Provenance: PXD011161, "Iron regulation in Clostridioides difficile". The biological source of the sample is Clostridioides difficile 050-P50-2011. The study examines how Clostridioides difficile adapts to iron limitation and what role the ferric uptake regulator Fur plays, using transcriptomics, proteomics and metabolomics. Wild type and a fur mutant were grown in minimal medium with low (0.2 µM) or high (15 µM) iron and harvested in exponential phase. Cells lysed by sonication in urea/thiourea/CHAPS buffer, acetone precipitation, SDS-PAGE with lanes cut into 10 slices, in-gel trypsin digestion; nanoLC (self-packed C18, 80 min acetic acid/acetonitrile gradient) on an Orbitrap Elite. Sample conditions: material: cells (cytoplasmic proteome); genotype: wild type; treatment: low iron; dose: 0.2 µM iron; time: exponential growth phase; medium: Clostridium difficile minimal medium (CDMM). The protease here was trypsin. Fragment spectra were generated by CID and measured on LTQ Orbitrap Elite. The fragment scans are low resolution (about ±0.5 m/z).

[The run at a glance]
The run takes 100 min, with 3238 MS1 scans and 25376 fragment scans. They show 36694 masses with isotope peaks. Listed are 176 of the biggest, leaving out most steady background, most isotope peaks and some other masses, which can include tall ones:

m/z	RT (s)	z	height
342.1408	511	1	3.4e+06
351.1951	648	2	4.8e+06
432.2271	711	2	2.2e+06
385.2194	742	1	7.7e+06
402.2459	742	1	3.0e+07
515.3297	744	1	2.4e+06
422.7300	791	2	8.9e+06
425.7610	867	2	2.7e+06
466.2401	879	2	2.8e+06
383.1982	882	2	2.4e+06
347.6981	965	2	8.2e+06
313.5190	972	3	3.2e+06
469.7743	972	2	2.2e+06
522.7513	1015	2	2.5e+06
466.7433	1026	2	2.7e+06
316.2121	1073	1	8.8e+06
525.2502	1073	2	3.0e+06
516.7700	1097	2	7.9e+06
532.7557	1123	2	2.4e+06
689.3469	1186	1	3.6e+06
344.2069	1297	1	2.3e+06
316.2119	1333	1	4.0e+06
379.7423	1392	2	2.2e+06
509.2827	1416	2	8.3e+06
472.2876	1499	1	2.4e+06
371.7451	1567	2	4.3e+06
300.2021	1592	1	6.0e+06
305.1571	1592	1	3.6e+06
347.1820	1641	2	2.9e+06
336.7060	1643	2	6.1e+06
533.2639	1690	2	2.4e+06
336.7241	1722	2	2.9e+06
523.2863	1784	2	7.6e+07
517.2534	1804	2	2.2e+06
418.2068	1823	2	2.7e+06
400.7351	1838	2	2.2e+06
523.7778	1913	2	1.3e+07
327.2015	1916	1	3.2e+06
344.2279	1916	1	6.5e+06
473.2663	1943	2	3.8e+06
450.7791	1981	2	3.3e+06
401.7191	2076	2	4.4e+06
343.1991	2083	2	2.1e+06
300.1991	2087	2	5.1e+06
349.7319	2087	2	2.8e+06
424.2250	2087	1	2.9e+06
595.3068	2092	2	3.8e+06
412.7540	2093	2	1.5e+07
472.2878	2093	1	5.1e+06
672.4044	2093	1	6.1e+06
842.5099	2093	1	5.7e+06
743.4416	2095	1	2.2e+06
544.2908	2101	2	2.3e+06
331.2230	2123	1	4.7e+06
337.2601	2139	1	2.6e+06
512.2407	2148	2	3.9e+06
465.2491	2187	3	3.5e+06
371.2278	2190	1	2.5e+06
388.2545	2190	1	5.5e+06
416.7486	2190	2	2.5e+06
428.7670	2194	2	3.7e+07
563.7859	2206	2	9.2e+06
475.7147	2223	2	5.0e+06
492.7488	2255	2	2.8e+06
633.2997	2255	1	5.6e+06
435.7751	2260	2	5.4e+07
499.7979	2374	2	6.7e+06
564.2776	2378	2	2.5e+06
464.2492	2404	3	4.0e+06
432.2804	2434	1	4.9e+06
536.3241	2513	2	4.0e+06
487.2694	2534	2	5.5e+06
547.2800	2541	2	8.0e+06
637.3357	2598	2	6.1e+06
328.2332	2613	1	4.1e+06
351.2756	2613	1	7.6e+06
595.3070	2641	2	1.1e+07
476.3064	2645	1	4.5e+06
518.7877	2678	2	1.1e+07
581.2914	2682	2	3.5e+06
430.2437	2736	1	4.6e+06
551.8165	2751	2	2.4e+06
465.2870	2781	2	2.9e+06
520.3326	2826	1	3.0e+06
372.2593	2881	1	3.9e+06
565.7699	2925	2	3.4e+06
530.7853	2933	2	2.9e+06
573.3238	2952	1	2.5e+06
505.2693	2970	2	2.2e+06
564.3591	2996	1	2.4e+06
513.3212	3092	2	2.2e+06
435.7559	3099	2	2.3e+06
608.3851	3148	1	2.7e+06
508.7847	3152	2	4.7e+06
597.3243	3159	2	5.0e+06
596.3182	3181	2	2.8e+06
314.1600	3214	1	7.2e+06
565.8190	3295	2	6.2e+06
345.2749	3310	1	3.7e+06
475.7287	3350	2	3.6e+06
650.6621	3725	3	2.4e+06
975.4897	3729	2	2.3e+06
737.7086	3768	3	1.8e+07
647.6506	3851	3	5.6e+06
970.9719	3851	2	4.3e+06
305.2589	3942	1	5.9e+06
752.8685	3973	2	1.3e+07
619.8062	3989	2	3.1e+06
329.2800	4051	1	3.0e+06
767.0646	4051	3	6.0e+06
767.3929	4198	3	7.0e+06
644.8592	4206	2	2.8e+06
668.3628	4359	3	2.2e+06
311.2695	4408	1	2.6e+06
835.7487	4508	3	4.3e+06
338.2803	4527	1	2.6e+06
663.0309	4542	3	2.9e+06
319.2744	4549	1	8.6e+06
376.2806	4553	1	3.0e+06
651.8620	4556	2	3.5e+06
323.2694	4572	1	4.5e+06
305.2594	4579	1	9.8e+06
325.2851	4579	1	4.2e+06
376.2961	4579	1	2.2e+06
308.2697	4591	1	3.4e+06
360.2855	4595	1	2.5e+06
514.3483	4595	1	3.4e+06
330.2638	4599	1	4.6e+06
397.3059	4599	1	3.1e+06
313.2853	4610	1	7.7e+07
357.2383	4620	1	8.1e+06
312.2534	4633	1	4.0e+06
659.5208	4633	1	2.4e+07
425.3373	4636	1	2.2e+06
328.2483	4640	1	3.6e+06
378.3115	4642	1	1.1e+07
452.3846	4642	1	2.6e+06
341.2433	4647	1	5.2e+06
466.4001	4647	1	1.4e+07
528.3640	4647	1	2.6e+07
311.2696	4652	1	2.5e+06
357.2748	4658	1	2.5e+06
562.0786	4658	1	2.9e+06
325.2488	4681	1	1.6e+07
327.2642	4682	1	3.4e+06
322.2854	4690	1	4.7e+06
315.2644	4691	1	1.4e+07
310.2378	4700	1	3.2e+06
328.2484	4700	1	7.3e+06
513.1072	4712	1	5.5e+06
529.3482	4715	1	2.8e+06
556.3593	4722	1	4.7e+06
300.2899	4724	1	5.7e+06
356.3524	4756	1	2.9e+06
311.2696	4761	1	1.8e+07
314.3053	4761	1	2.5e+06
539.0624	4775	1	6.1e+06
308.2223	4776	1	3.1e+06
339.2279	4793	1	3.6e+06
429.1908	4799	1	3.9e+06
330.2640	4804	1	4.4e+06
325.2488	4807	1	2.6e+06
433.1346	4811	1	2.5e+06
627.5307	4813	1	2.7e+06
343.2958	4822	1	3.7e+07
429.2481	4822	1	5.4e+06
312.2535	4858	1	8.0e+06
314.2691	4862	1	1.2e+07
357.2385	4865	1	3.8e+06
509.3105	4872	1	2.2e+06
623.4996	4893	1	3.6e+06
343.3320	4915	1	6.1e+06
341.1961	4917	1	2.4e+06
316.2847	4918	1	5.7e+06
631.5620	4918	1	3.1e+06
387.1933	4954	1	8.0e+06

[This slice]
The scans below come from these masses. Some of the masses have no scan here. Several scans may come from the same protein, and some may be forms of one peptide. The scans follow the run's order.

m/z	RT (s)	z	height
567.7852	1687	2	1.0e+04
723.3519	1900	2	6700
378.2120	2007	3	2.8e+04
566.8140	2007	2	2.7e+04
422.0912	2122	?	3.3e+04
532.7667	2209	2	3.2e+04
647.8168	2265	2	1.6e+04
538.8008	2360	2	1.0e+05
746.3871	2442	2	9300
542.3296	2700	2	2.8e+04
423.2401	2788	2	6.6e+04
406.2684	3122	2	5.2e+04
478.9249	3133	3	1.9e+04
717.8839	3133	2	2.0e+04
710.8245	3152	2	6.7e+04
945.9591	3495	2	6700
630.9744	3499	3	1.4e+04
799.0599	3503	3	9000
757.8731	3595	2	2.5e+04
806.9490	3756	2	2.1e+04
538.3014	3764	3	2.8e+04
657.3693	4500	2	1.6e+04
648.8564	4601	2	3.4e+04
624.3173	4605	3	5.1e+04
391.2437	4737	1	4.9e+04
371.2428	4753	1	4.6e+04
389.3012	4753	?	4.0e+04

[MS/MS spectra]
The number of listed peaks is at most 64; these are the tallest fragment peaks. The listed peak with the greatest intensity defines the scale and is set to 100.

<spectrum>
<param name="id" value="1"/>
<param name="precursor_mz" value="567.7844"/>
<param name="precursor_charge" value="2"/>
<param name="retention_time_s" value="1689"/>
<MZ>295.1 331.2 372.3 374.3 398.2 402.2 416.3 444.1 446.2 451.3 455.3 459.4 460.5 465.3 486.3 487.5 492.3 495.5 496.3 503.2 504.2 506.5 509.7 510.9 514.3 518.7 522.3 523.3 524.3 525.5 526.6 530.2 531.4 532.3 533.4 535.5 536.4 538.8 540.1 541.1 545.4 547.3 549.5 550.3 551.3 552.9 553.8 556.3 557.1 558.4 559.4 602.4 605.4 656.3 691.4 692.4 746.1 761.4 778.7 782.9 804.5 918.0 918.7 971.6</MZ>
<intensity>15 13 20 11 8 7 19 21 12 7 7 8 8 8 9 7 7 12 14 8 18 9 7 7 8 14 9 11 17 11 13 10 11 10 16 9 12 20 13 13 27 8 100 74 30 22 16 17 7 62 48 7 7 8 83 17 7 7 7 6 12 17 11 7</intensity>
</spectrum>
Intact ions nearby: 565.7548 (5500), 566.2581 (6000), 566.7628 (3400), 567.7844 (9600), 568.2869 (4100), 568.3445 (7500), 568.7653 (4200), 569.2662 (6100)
Peak assignments: 374.3 is y3 +NIK, 503.2 is y4 +E, 691.4 is y6 +ST, 804.5 is y7 +I, 331.2 is b3 +TDN, 444.1 is b4 +I, 531.4 is b5 +S, 761.4 is b7 +TE, 486.3 is y4-NH3, 514.3 is b5-NH3, 416.3 is a4, 558.4 is precursor-H2O 2+, 692.4 is y6 M+1
What it could be:
  TDNISTENIK (98%)
Protein: Adenylosuccinate synthetase (purA, Q181Q7)

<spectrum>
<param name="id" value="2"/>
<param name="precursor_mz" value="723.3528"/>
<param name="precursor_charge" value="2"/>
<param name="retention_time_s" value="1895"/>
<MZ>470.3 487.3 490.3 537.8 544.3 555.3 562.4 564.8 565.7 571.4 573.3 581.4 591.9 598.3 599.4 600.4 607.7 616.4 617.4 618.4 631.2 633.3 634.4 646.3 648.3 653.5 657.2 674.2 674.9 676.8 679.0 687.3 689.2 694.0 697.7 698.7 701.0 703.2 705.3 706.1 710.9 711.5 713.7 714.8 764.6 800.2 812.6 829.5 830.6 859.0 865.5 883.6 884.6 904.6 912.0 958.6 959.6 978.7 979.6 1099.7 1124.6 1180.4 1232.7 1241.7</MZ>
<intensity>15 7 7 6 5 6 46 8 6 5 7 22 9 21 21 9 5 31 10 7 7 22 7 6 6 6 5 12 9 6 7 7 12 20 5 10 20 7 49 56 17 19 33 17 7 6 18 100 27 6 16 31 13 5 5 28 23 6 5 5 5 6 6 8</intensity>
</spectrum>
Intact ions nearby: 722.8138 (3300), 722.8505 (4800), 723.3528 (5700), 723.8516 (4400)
Peak assignments: 562.4 is y6, 829.5 is y9 +PVA, 958.6 is y10 +E, 487.3 is b5, 616.4 is b6 +E, 812.6 is b8 +PV, 883.6 is b9 +A, 1124.6 is b12 +PGS, 544.3 is y6-H2O, 470.3 is b5-NH3, 598.3 is b6-H2O, 599.4 is b6-NH3, 865.5 is b9-H2O, 713.7 is precursor-H2O 2+, 600.4 is b6-NH3 M+1, 617.4 is b6 M+1, 830.6 is y9 M+1, 884.6 is b9 M+1
What it could be:
  GDSNLEPVAPGSSSK via the M+1 peak (99%)
Protein: N-acetylmuramoyl-L-alanine amidase (amiC, A0AB74R611)

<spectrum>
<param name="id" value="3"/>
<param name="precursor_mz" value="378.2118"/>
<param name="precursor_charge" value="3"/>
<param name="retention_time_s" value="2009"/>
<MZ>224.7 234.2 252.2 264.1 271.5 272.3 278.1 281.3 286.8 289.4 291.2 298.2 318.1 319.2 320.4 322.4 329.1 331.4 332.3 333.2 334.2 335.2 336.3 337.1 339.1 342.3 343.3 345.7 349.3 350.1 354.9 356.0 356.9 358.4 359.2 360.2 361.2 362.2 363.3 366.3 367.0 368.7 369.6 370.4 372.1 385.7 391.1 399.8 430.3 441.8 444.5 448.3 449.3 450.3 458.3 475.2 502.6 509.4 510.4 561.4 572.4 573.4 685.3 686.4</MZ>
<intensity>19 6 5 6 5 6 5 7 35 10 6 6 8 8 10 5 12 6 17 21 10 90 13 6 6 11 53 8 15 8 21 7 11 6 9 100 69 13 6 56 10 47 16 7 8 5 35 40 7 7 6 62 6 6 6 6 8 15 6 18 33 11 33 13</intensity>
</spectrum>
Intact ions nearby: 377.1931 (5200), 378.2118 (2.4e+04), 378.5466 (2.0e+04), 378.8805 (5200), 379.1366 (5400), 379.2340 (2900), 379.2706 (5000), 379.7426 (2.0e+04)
Peak assignments: 234.2 is y2 +SK, 335.2 is y3 +T, 448.3 is y4 +L, 224.7 is y4 2+, 561.4 is y5 +L, 281.3 is y5 2+, 509.4 is y9 2+, 359.2 is b3 +DKD, 458.3 is b4 +V, 572.4 is b5 +N, 286.8 is b5 2+, 685.3 is b6 +L, 343.3 is b6 2+, 399.8 is b7 2+ +L, 450.3 is b8 2+ +T, 449.3 is y4 M+1, 573.4 is b5 M+1, 686.4 is b6 M+1
What it could be:
  DKDVNLLTSK (99%)
Protein: Protein DltD (dltD, A0A9P3YS50)

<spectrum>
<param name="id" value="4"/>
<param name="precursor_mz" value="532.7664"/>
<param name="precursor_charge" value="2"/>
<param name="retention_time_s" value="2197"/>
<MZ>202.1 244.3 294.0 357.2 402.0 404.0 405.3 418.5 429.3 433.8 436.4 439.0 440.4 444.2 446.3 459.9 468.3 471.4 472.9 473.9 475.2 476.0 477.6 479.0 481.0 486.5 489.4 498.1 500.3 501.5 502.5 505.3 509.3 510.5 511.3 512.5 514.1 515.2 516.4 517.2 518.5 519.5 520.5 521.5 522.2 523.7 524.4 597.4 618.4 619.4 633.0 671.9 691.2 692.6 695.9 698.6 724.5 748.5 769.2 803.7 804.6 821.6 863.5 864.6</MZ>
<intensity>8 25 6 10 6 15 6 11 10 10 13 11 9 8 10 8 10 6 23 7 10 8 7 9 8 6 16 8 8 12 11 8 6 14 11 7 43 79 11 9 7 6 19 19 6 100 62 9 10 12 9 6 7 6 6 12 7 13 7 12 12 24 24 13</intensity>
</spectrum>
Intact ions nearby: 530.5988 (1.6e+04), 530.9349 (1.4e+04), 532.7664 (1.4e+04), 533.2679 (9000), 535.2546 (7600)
Peak assignments: 244.3 is y2 +PK, 357.2 is y3 +I, 619.4 is y5 +VY, 748.5 is y6 +E, 863.5 is y7 +D, 202.1 is b2 +NS, 446.3 is b4 +DE, 821.6 is b7 +VYI, 523.7 is precursor-H2O 2+, 864.6 is y7 M+1
What it could be:
  NSDEVYIPK (99%)
Protein: AarF/ABC1/UbiB kinase family protein (KRQ00_003086, A0A9P3TZI7)

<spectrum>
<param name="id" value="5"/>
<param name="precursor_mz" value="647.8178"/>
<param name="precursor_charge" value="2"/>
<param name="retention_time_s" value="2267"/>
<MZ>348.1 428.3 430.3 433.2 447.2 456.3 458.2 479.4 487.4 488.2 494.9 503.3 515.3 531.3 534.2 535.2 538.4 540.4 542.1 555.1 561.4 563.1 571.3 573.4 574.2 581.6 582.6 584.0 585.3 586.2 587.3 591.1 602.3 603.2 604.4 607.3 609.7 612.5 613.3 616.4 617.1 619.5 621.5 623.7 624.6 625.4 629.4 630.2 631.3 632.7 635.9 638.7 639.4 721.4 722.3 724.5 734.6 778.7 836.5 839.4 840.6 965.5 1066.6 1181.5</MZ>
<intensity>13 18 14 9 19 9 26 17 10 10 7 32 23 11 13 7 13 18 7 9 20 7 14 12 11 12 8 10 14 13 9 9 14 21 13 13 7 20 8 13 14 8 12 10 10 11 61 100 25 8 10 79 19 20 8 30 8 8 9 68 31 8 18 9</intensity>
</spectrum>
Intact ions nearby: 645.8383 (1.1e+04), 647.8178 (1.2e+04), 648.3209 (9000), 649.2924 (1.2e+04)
Peak assignments: 348.1 is y3 +NSK, 447.2 is y4 +V, 561.4 is y5 +N, 724.5 is y6 +Y, 839.4 is y7 +D, 1066.6 is y9 +NI, 1181.5 is y10 +D, 456.3 is b4, 571.3 is b5 +D, 734.6 is b6 +Y, 430.3 is y4-NH3, 428.3 is a4, 638.7 is precursor-H2O 2+
What it could be:
  IDNIDYNVNSK (99%)
Protein: Flagellar hook-associated protein 2 (fliD, A0A9P3TZE6)

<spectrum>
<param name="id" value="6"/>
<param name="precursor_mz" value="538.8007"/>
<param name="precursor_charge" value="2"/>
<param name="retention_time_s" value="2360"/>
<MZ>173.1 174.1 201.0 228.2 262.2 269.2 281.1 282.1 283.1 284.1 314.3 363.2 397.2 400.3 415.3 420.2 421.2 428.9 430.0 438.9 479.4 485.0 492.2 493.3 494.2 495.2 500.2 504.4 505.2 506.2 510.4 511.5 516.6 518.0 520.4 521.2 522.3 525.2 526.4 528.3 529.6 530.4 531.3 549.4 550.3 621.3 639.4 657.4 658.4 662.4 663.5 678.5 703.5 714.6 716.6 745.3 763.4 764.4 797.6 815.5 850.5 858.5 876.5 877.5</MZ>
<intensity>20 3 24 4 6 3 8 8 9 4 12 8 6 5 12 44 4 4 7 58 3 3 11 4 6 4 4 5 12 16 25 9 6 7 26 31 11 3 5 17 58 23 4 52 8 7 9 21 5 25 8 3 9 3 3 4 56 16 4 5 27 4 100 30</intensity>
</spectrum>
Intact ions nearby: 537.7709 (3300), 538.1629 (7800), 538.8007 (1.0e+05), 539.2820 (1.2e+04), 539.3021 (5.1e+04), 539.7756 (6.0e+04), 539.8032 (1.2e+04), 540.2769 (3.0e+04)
Peak assignments: 262.2 is y2 +SR, 363.2 is y3 +T, 420.2 is y4 +G, 549.4 is y5 +E, 662.4 is y6 +L, 763.4 is y7 +T, 876.5 is y8 +I, 438.9 is y8 2+, 201.0 is b2 +TV, 314.3 is b3 +I, 415.3 is b4 +T, 528.3 is b5 +L, 657.4 is b6 +E, 714.6 is b7 +G, 815.5 is b8 +T, 858.5 is y8-H2O, 397.2 is b4-H2O, 510.4 is b5-H2O, 639.4 is b6-H2O, 797.6 is b8-H2O, 173.1 is a2, 529.6 is precursor-H2O 2+, 421.2 is y4 M+1, 511.5 is b5-H2O M+1, 550.3 is y5 M+1, 658.4 is b6 M+1, 663.5 is y6 M+1, 764.4 is y7 M+1, 877.5 is y8 M+1
What it could be:
  TVITLEGTSR (99%)
Protein: AarF/ABC1/UbiB kinase family protein (KRQ00_003086, A0A9P3TZI7)

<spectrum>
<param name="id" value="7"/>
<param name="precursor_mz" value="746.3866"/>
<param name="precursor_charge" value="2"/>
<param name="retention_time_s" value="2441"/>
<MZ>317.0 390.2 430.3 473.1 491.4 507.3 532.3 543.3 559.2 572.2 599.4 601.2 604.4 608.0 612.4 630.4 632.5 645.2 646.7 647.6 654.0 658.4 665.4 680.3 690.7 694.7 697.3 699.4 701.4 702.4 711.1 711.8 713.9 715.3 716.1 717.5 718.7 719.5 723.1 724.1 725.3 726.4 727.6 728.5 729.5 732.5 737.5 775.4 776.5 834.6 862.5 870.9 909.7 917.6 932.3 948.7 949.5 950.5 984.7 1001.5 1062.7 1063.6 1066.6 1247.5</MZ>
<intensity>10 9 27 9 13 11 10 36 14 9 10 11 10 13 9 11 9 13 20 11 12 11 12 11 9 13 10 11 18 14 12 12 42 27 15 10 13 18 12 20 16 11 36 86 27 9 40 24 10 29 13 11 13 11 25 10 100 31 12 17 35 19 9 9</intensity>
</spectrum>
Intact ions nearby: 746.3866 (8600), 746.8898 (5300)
Peak assignments: 390.2 is y3 +NEK, 491.4 is y4 +T, 604.4 is y5 +I, 775.4 is y7 +GN, 862.5 is y8 +S, 949.5 is y9 +S, 1062.7 is y10 +I, 317.0 is b3 +TTN, 430.3 is b4 +L, 543.3 is b5 +I, 630.4 is b6 +S, 717.5 is b7 +S, 1001.5 is b10 +GNI, 612.4 is b6-H2O, 699.4 is b7-H2O, 737.5 is precursor-H2O 2+, 776.5 is y7 M+1, 950.5 is y9 M+1, 1063.6 is y10 M+1
What it could be:
  TTNLISSGNITNEK (99%)
Protein: N-acetylmuramoyl-L-alanine amidase (amiC, A0AB74R611)

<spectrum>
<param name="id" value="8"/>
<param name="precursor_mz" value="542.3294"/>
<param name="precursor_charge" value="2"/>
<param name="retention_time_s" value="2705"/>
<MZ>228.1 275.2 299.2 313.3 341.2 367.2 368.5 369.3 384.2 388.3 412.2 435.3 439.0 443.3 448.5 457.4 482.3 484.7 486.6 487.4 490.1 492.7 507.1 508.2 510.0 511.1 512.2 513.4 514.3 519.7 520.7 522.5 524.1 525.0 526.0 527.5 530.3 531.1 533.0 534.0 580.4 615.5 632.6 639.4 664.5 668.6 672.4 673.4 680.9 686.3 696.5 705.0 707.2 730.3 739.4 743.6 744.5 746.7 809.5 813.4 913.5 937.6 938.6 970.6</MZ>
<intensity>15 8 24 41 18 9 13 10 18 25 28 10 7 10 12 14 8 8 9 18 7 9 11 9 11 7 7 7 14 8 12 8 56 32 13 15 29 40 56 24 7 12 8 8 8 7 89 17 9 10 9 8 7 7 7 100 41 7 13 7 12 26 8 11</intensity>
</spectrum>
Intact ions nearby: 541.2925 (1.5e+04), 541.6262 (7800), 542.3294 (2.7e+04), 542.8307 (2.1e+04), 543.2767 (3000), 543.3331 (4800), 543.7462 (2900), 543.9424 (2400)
Peak assignments: none made
What it could be: none found

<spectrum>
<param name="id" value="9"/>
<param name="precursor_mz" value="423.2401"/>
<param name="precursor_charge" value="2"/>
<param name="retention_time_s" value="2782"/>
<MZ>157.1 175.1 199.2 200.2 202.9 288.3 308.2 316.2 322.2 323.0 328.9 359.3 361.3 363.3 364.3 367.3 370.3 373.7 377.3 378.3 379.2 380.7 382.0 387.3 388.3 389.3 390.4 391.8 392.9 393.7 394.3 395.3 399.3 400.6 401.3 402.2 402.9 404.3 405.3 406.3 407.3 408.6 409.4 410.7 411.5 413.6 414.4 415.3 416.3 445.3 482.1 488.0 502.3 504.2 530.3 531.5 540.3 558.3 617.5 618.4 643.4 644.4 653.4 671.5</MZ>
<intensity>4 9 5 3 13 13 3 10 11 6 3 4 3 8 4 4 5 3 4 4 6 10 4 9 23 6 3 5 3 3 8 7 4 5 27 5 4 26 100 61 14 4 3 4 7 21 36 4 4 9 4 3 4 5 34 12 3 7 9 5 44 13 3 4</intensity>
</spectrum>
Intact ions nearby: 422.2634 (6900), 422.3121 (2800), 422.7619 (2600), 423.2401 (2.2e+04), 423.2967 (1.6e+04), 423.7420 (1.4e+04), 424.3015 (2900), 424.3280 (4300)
Peak assignments: 288.3 is y2 +LR, 401.3 is y3 +I, 530.3 is y4 +E, 643.4 is y5 +L, 322.2 is y5 2+, 202.9 is b2 +SD, 316.2 is b3 +L, 445.3 is b4 +E, 558.3 is b5 +I, 671.5 is b6 +L, 157.1 is y1-H2O, 540.3 is b5-H2O, 653.4 is b6-H2O, 175.1 is y1 or a2, 414.4 is precursor-H2O 2+, 402.2 is y3 M+1, 531.5 is y4 M+1, 644.4 is y5 M+1
What it could be:
  SDLEILR (99%)
Protein: AarF/ABC1/UbiB kinase family protein (KRQ00_003086, A0A9P3TZI7)

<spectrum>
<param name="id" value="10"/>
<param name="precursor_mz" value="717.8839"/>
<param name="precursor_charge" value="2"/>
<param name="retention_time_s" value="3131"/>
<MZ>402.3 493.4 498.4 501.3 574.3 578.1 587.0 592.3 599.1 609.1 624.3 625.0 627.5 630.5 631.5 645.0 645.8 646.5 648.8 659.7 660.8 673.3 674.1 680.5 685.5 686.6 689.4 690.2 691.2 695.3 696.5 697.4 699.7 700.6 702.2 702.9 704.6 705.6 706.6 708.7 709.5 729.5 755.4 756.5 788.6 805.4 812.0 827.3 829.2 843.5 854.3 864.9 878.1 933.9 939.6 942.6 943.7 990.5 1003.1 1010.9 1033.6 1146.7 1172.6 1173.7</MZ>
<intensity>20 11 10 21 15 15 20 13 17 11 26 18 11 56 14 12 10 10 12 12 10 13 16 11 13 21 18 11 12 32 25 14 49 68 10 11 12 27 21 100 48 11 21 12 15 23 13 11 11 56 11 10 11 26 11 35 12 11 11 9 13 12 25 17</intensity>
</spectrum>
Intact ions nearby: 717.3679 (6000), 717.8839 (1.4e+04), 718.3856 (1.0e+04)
Peak assignments: 402.3 is y3 +LNR, 501.3 is y4 +V, 630.5 is y5 +E, 729.5 is y6 +V, 843.5 is y7 +N, 942.6 is y8 +V, 1172.6 is y10 +TE, 587.0 is y10 2+, 493.4 is b4, 592.3 is b5 +V, 805.4 is b7 +NV, 1033.6 is b9 +EV, 1146.7 is b10 +L, 574.3 is b5-H2O, 689.4 is b6-NH3, 708.7 is precursor-H2O 2+, 631.5 is y5 M+1, 943.7 is y8 M+1, 1173.7 is y10 M+1
What it could be:
  VYTEVNVEVLNR (99%)
Protein: Large ribosomal subunit protein uL15 (rplO, Q18CH7)

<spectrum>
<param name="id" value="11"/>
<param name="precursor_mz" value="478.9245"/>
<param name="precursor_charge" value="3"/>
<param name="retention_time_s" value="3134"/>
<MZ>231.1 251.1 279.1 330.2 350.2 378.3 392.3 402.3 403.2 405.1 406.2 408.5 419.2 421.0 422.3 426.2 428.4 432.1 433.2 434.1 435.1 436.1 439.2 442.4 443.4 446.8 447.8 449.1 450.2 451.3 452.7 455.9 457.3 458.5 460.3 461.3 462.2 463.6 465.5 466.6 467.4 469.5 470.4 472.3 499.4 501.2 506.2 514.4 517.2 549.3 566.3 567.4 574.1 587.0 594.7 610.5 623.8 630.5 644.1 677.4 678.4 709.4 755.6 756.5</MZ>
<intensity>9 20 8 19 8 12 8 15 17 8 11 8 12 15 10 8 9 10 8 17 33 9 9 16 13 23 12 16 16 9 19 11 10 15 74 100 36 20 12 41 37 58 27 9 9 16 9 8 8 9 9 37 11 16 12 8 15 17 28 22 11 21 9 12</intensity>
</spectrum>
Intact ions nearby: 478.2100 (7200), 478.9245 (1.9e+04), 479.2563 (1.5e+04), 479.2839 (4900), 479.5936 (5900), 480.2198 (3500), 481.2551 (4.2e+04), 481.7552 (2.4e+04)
Same neutral mass as scan 10, at another charge and at about the same time. Recurring here: scan 10's y3, y4, y5 and y10 2+.
Peak assignments: 402.3 is y3 +LNR, 501.2 is y4 +V, 630.5 is y5 +E, 422.3 is y7 2+ +NV, 587.0 is y10 2+ +TEV, 403.2 is b7 2+
What it could be:
  VYTEVNVEVLNR (90%)
Protein: Large ribosomal subunit protein uL15 (rplO, Q18CH7)

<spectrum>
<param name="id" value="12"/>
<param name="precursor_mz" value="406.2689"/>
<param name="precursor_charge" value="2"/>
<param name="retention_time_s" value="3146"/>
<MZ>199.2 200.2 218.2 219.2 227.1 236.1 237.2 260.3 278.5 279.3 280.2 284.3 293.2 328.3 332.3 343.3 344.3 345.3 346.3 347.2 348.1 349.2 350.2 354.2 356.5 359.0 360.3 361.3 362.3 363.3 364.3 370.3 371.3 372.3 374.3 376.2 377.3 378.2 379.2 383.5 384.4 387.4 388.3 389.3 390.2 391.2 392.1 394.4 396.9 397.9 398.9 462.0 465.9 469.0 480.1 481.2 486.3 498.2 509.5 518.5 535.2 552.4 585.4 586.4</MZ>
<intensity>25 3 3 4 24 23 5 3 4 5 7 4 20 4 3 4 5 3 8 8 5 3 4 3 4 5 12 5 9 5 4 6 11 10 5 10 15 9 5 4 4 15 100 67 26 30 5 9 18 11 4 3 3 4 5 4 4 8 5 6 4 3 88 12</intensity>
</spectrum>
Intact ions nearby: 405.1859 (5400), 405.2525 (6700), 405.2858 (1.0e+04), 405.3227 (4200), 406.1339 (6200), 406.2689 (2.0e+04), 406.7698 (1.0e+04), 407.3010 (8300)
Peak assignments: none made
What it could be: no confident match

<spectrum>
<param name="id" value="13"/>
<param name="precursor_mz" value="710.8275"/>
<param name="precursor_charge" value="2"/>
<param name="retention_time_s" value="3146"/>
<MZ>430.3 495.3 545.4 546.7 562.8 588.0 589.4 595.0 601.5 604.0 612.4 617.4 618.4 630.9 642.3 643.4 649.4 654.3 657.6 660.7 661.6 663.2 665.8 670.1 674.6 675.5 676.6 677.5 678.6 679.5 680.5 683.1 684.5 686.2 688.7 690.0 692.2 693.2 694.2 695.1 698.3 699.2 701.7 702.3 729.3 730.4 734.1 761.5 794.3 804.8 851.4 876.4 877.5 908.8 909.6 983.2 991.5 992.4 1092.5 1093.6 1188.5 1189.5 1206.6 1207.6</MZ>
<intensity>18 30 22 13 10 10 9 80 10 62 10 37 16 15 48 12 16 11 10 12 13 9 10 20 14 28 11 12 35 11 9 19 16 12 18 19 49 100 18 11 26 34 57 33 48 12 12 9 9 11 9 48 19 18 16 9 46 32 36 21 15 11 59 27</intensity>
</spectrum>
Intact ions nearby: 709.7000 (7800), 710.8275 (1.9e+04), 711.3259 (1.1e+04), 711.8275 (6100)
Peak assignments: 495.3 is y5, 642.3 is y6 +F, 729.3 is y7 +S, 876.4 is y8 +F, 991.5 is y9 +D, 1092.5 is y10 +T, 1206.6 is y11 +N, 604.0 is y11 2+, 430.3 is b4, 545.4 is b5 +D, 761.5 is b7-H2O, 701.7 is precursor-H2O 2+, 643.4 is y6 M+1, 730.4 is y7 M+1, 877.5 is y8 M+1, 992.4 is y9 M+1, 1093.6 is y10 M+1, 1207.6 is y11 M+1
What it could be:
  TLNTDFSFGSM(+15.99)GK (99%)
Protein: AarF/ABC1/UbiB kinase family protein (KRQ00_003086, A0A9P3TZI7)

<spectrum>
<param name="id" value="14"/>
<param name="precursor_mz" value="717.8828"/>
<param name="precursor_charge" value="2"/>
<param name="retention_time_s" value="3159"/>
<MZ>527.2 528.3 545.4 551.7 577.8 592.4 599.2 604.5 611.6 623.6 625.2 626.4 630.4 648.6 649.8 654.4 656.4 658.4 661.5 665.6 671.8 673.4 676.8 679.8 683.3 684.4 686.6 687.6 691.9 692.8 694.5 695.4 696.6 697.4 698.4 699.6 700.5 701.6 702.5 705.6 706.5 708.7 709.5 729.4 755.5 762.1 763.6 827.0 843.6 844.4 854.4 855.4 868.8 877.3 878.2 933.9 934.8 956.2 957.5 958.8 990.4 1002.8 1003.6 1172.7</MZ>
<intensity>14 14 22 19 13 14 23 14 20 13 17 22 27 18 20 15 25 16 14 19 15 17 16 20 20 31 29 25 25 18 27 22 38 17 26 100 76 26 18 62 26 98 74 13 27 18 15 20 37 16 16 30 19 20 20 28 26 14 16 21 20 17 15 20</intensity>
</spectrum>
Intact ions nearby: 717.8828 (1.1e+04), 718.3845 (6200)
Same precursor as scan 10 and at about the same time. Shared peaks include scan 10's b5, y5, y6, y7 and y10.
Peak assignments: 630.4 is y5, 729.4 is y6 +V, 843.6 is y7 +N, 1172.7 is y10 +TEV, 592.4 is b5, 708.7 is precursor-H2O 2+, 844.4 is y7 M+1
What it could be:
  VYTEVNVEVLNR (90%)
Protein: Large ribosomal subunit protein uL15 (rplO, Q18CH7)

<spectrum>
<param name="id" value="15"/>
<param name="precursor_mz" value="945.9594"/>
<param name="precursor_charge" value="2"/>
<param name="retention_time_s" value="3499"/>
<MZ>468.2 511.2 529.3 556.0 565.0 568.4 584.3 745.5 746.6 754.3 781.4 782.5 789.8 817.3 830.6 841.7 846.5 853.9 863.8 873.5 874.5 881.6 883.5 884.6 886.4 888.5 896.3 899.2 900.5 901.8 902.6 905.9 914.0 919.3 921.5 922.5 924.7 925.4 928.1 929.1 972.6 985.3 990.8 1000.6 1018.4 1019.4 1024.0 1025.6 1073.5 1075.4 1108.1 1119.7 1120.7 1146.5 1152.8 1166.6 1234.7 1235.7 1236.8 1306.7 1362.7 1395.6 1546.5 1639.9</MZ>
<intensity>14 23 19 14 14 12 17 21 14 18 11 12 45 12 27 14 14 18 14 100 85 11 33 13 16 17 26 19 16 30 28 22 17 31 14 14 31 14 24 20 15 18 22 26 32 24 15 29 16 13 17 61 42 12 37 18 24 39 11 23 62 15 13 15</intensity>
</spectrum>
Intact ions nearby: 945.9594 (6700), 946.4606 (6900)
Peak assignments: 745.5 is y6, 873.5 is y8 +GA, 972.6 is y9 +V, 1119.7 is y10 +F, 1234.7 is y11 +D, 1362.7 is y13 +GA, 781.4 is y15 2+ +QA, 881.6 is y17 2+ +AE, 529.3 is b5, 919.3 is b9, 1018.4 is b10 +V, 1075.4 is b11 +G, 1146.5 is b12 +A, 511.2 is b5-H2O, 754.3 is b8-H2O, 1019.4 is b10 M+1, 1120.7 is y10 M+1
What it could be:
  EAEQAGADFVGAEELVQK (99%)
Protein: Large ribosomal subunit protein uL1 (rplA, Q18CE9)

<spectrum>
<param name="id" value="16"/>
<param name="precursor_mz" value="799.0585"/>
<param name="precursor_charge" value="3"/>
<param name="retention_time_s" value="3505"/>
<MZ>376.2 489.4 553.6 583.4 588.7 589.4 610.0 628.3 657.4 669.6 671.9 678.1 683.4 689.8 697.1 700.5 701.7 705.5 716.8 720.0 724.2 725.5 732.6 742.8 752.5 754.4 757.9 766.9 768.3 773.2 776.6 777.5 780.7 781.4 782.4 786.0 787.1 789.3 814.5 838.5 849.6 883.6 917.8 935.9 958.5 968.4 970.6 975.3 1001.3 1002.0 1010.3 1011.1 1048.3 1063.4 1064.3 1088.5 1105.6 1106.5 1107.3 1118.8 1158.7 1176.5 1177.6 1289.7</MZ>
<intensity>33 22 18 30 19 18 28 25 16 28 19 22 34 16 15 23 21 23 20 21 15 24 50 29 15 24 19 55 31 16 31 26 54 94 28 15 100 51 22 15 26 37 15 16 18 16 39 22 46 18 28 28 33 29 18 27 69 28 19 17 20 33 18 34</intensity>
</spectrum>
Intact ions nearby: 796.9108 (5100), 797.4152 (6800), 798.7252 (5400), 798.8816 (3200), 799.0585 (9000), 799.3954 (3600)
Peak assignments: 376.2 is y3 +DNK, 489.4 is y4 +I, 700.5 is y6 +PN, 814.5 is y7 +N, 1048.3 is y9 +SM(+15.99), 1105.6 is y10 +G, 610.0 is y11 2+ +L, 1063.4 is b10, 1176.5 is b11 +I, 588.7 is b11 2+, 1289.7 is b12 +L, 1010.3 is b19 2+, 1088.5 is y10-NH3, 786.0 is y15-H2O 2+, 1064.3 is b10 M+1, 1106.5 is y10 M+1, 1177.6 is b11 M+1
What it could be:
  AYTQTLQDAAILGSM(+15.99)NPNIDNK via the M+1 peak (90%)
Protein: Protein DltD (dltD, A0A9P3YS50)

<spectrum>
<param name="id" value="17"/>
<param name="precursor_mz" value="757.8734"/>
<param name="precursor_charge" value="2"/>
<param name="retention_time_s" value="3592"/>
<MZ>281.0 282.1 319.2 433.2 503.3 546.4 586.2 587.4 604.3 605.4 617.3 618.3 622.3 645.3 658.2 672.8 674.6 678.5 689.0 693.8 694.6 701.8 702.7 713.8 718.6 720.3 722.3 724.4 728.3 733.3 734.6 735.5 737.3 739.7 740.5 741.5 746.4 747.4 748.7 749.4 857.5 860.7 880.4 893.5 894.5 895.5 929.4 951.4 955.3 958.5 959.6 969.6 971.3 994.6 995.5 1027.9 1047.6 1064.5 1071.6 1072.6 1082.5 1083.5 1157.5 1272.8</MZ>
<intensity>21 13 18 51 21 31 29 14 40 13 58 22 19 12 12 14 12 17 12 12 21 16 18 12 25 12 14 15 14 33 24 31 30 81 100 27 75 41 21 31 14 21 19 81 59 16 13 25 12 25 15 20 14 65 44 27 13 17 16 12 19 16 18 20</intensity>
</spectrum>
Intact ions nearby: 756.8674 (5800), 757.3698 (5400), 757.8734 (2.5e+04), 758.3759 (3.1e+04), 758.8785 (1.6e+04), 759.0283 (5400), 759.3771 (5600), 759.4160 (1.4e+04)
Peak assignments: 319.2 is y3 +ATK, 433.2 is y4 +N, 546.4 is y5 +I, 617.3 is y6 +A, 746.4 is y7 +E, 893.5 is y8 +F, 994.6 is y9 +T, 1157.5 is y10 +Y, 1272.8 is y11 +D, 622.3 is b5, 969.6 is b8 +FEA, 1082.5 is b9 +I, 503.3 is b4-H2O, 604.3 is b5-H2O, 880.4 is b7-H2O, 951.4 is b8-H2O, 1064.5 is b9-H2O, 748.7 is precursor-H2O 2+, 605.4 is b5-H2O M+1, 618.3 is y6 M+1, 747.4 is y7 M+1, 894.5 is y8 M+1, 995.5 is y9 M+1, 1083.5 is b9 M+1
What it could be:
  ELDYTFEAINATK (99%)
Protein: AarF/ABC1/UbiB kinase family protein (KRQ00_003086, A0A9P3TZI7)

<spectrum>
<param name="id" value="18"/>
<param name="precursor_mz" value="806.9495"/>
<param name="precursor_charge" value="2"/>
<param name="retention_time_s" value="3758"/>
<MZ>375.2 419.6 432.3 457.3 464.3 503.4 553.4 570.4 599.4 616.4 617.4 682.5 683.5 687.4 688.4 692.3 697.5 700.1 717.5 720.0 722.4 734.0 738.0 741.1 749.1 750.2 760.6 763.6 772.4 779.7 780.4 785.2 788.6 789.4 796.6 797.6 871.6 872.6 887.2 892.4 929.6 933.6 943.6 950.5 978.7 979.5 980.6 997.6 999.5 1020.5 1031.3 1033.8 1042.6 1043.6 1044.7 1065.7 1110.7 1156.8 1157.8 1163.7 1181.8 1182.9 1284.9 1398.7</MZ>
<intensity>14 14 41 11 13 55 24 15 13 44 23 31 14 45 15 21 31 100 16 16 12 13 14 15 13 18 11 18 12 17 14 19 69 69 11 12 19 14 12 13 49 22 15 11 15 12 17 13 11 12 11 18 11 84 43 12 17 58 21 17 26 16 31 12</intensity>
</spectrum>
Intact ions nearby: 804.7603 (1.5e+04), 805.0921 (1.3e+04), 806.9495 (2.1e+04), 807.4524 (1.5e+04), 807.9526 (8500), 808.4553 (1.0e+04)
Peak assignments: 375.2 is y3 +VEK, 432.3 is y4 +G, 503.4 is y5 +A, 616.4 is y6 +L, 687.4 is y7 +A, 929.6 is y9 +EI, 1043.6 is y10 +N, 1156.8 is y11 +L, 1284.9 is y12 +Q, 700.1 is y13 2+ +N, 457.3 is b4, 570.4 is b5 +L, 997.6 is b9, 1110.7 is b10 +L, 1181.8 is b11 +A, 599.4 is y6-NH3, 553.4 is b5-NH3, 980.6 is b9-NH3, 1163.7 is b11-H2O, 617.4 is y6 M+1, 688.4 is y7 M+1, 1044.7 is y10 M+1, 1157.8 is y11 M+1, 1182.9 is b11 M+1
What it could be:
  TLNQLNEIALAGVEK (99%)
Protein: AarF/ABC1/UbiB kinase family protein (KRQ00_003086, A0A9P3TZI7)

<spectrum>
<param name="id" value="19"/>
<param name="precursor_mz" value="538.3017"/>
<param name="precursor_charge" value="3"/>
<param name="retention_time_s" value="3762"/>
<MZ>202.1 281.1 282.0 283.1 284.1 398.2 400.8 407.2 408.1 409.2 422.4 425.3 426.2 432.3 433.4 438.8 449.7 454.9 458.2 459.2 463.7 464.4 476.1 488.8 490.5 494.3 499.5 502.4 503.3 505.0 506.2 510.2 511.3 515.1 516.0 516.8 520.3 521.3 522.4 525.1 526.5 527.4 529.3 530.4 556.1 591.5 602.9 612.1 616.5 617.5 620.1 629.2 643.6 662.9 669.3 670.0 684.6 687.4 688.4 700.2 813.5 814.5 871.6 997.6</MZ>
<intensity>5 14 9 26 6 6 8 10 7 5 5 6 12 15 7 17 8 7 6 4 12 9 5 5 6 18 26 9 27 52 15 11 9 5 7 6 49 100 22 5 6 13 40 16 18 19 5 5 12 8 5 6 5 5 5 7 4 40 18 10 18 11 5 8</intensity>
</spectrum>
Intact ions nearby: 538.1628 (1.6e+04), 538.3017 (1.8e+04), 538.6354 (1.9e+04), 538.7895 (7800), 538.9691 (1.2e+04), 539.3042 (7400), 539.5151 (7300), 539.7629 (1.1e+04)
Same neutral mass as scan 18, in a different charge state and at about the same time. Shared peaks include that scan's b9, y4, y5, y6, y7 and y13 2+.
Peak assignments: 432.3 is y4, 503.3 is y5 +A, 616.5 is y6 +L, 687.4 is y7 +A, 400.8 is y8 2+ +I, 700.2 is y13 2+, 813.5 is b7, 407.2 is b7 2+, 463.7 is b8 2+ +I, 997.6 is b9 +A, 499.5 is b9 2+, 556.1 is b10 2+ +L, 591.5 is b11 2+ +A, 620.1 is b12 2+ +G, 398.2 is b7-H2O 2+, 688.4 is y7 M+1, 814.5 is b7 M+1
What it could be:
  TLNQLNEIALAGVEK (99%)
Protein: AarF/ABC1/UbiB kinase family protein (KRQ00_003086, A0A9P3TZI7)

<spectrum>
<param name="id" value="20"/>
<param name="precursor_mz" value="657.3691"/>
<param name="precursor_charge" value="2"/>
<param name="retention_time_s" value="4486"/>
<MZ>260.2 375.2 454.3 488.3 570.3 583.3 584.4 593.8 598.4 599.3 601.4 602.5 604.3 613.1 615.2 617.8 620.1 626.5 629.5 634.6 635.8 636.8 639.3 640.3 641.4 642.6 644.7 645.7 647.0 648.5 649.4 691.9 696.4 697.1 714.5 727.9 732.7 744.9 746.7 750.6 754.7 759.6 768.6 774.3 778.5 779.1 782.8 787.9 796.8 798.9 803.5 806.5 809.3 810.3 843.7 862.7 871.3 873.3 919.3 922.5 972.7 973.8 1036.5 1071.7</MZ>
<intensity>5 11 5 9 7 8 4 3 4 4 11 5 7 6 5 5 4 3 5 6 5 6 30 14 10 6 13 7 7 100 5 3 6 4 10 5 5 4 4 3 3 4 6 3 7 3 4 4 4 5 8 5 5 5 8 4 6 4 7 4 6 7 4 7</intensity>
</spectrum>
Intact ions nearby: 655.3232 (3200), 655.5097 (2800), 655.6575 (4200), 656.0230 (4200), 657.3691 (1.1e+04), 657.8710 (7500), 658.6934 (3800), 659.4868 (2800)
Peak assignments: 260.2 is y2 +IK, 375.2 is y3 +D, 488.3 is y4 +L, 601.4 is y5 +L, 714.5 is y6 +I, 1071.7 is y9 +VEE, 454.3 is b4-NH3, 583.3 is b5-NH3, 696.4 is b6-NH3, 922.5 is b8-NH3, 1036.5 is b9-H2O, 648.5 is precursor-H2O 2+, 602.5 is y5 M+1
What it could be:
  QNVEEILLDIK (99%)
Protein: AarF/ABC1/UbiB kinase family protein (KRQ00_003086, A0A9P3TZI7)

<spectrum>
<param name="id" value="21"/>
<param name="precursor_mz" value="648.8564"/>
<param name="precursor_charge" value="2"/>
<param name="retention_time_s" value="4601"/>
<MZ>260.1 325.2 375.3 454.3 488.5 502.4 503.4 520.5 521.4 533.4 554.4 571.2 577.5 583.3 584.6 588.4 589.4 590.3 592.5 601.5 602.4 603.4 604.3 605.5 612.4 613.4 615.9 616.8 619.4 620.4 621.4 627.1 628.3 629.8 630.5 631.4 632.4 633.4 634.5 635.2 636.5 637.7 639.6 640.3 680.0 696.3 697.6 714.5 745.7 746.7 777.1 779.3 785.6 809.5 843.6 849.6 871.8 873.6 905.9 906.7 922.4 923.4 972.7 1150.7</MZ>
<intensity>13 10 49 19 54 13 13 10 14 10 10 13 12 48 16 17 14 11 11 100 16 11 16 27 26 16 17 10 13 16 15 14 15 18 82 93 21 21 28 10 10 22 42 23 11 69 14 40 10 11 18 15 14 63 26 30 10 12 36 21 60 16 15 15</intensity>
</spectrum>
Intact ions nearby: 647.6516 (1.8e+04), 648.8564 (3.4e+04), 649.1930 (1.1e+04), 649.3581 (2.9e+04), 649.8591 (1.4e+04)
Against scan 20, the neutral mass is about 17.03 Da lighter. The peaks in common include that scan's y2, y3, y4, y5 and y6.
Peak assignments: 260.1 is y2 +IK, 375.3 is y3 +D, 488.5 is y4 +L, 601.5 is y5 +L, 714.5 is y6 +I, 843.6 is y7 +E, 972.7 is y8 +E, 325.2 is b3 +(-17.03)-QNV, 454.3 is b4 +E, 583.3 is b5 +E, 696.3 is b6 +I, 809.5 is b7 +L, 922.4 is b8 +L, 1150.7 is b10 +DI, 639.6 is precursor-H2O 2+, 602.4 is y5 M+1, 923.4 is b8 M+1
What it could be:
  (-17.03)-QNVEEILLDIK (99%)
Protein: AarF/ABC1/UbiB kinase family protein (KRQ00_003086, A0A9P3TZI7)

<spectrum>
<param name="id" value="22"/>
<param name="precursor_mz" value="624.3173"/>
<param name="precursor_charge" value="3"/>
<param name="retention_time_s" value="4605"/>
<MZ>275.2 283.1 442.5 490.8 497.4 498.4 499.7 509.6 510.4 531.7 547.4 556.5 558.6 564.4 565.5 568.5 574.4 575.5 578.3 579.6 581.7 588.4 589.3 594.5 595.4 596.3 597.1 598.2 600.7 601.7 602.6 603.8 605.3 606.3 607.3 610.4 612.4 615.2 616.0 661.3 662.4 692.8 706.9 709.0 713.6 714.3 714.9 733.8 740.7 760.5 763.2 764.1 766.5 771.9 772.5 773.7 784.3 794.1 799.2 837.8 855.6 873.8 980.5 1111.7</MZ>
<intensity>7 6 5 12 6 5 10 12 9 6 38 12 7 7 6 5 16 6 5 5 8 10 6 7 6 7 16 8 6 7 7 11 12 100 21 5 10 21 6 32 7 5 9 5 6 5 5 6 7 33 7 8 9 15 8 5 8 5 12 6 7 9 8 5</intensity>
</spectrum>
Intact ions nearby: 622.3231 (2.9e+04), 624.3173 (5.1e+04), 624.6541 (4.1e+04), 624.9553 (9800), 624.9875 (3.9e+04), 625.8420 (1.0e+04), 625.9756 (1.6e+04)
Peak assignments: 275.2 is y3 +GAK, 574.4 is y6 +DIA, 661.3 is y7 +S, 760.5 is y8 +V, 873.8 is y9 +L, 497.4 is b4, 784.3 is b7 +SEA, 499.7 is b9 2+ +LT, 1111.7 is b10 +L, 606.3 is b11 2+ +V, 706.9 is b13 2+ +SD, 799.2 is b15 2+ +IA, 766.5 is b7-H2O, 980.5 is b9-H2O, 490.8 is b9-H2O 2+, 547.4 is b10-H2O 2+, 597.1 is b11-H2O 2+, 556.5 is b10 2+ or y6-H2O, 575.5 is y6 M+1, 662.4 is y7 M+1
What it could be:
  FYDASEALTLVSDIAGAK (90%)
Protein: Large ribosomal subunit protein uL1 (rplA, Q18CE9)

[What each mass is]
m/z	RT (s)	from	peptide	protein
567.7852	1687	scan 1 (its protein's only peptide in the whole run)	TDNISTENIK	purA (rests on one peptide)
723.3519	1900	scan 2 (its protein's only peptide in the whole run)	GDSNLEPVAPGSSSK via the M+1 peak	amiC (rests on one peptide)
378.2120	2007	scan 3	DKDVNLLTSK	dltD
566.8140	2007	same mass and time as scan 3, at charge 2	DKDVNLLTSK	dltD
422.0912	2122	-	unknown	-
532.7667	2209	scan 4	NSDEVYIPK	AarF/ABC1/UbiB kinase family protein (A0A9P3TZI7)
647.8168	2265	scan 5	IDNIDYNVNSK	fliD
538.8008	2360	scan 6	TVITLEGTSR	AarF/ABC1/UbiB kinase family protein (A0A9P3TZI7)
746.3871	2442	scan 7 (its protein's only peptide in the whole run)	TTNLISSGNITNEK	amiC (rests on one peptide)
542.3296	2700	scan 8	unknown	-
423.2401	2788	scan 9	SDLEILR	AarF/ABC1/UbiB kinase family protein (A0A9P3TZI7)
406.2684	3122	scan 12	unknown	-
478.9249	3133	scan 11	VYTEVNVEVLNR	rplO
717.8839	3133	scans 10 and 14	VYTEVNVEVLNR	rplO
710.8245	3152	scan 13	TLNTDFSFGSM(+15.99)GK	AarF/ABC1/UbiB kinase family protein (A0A9P3TZI7)
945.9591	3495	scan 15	EAEQAGADFVGAEELVQK	rplA
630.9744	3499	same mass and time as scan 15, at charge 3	EAEQAGADFVGAEELVQK	rplA
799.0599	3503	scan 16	AYTQTLQDAAILGSM(+15.99)NPNIDNK via the M+1 peak	dltD
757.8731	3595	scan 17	ELDYTFEAINATK	AarF/ABC1/UbiB kinase family protein (A0A9P3TZI7)
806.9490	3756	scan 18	TLNQLNEIALAGVEK	AarF/ABC1/UbiB kinase family protein (A0A9P3TZI7)
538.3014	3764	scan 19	TLNQLNEIALAGVEK	AarF/ABC1/UbiB kinase family protein (A0A9P3TZI7)
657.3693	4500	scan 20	QNVEEILLDIK	AarF/ABC1/UbiB kinase family protein (A0A9P3TZI7)
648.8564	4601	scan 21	(-17.03)-QNVEEILLDIK	AarF/ABC1/UbiB kinase family protein (A0A9P3TZI7)
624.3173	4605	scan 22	FYDASEALTLVSDIAGAK	rplA
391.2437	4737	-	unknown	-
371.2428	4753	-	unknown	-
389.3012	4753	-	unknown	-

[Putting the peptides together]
- Scans 2 and 7: 2 peptides of N-acetylmuramoyl-L-alanine amidase (amiC, A0AB74R611). These scans cover residues 31-44 and 102-116 of its 294 residues.
- Scans 3 and 16: 2 peptides of Protein DltD (dltD, A0A9P3YS50). These scans cover residues 101-122 and 290-299 of its 396 residues.
- Scans 4, 6, 9, 13, 17, 18, 19, 20 and 21: 7 peptides of AarF/ABC1/UbiB kinase family protein (KRQ00_003086, A0A9P3TZI7). These scans cover residues 163-169, 200-212, 219-227, 314-328, 401-423 and 445-455 of its 554 residues.
- Scans 15 and 22: 2 peptides of Large ribosomal subunit protein uL1 (rplA, Q18CE9). These scans cover residues 20-37 and 86-103 of its 232 residues.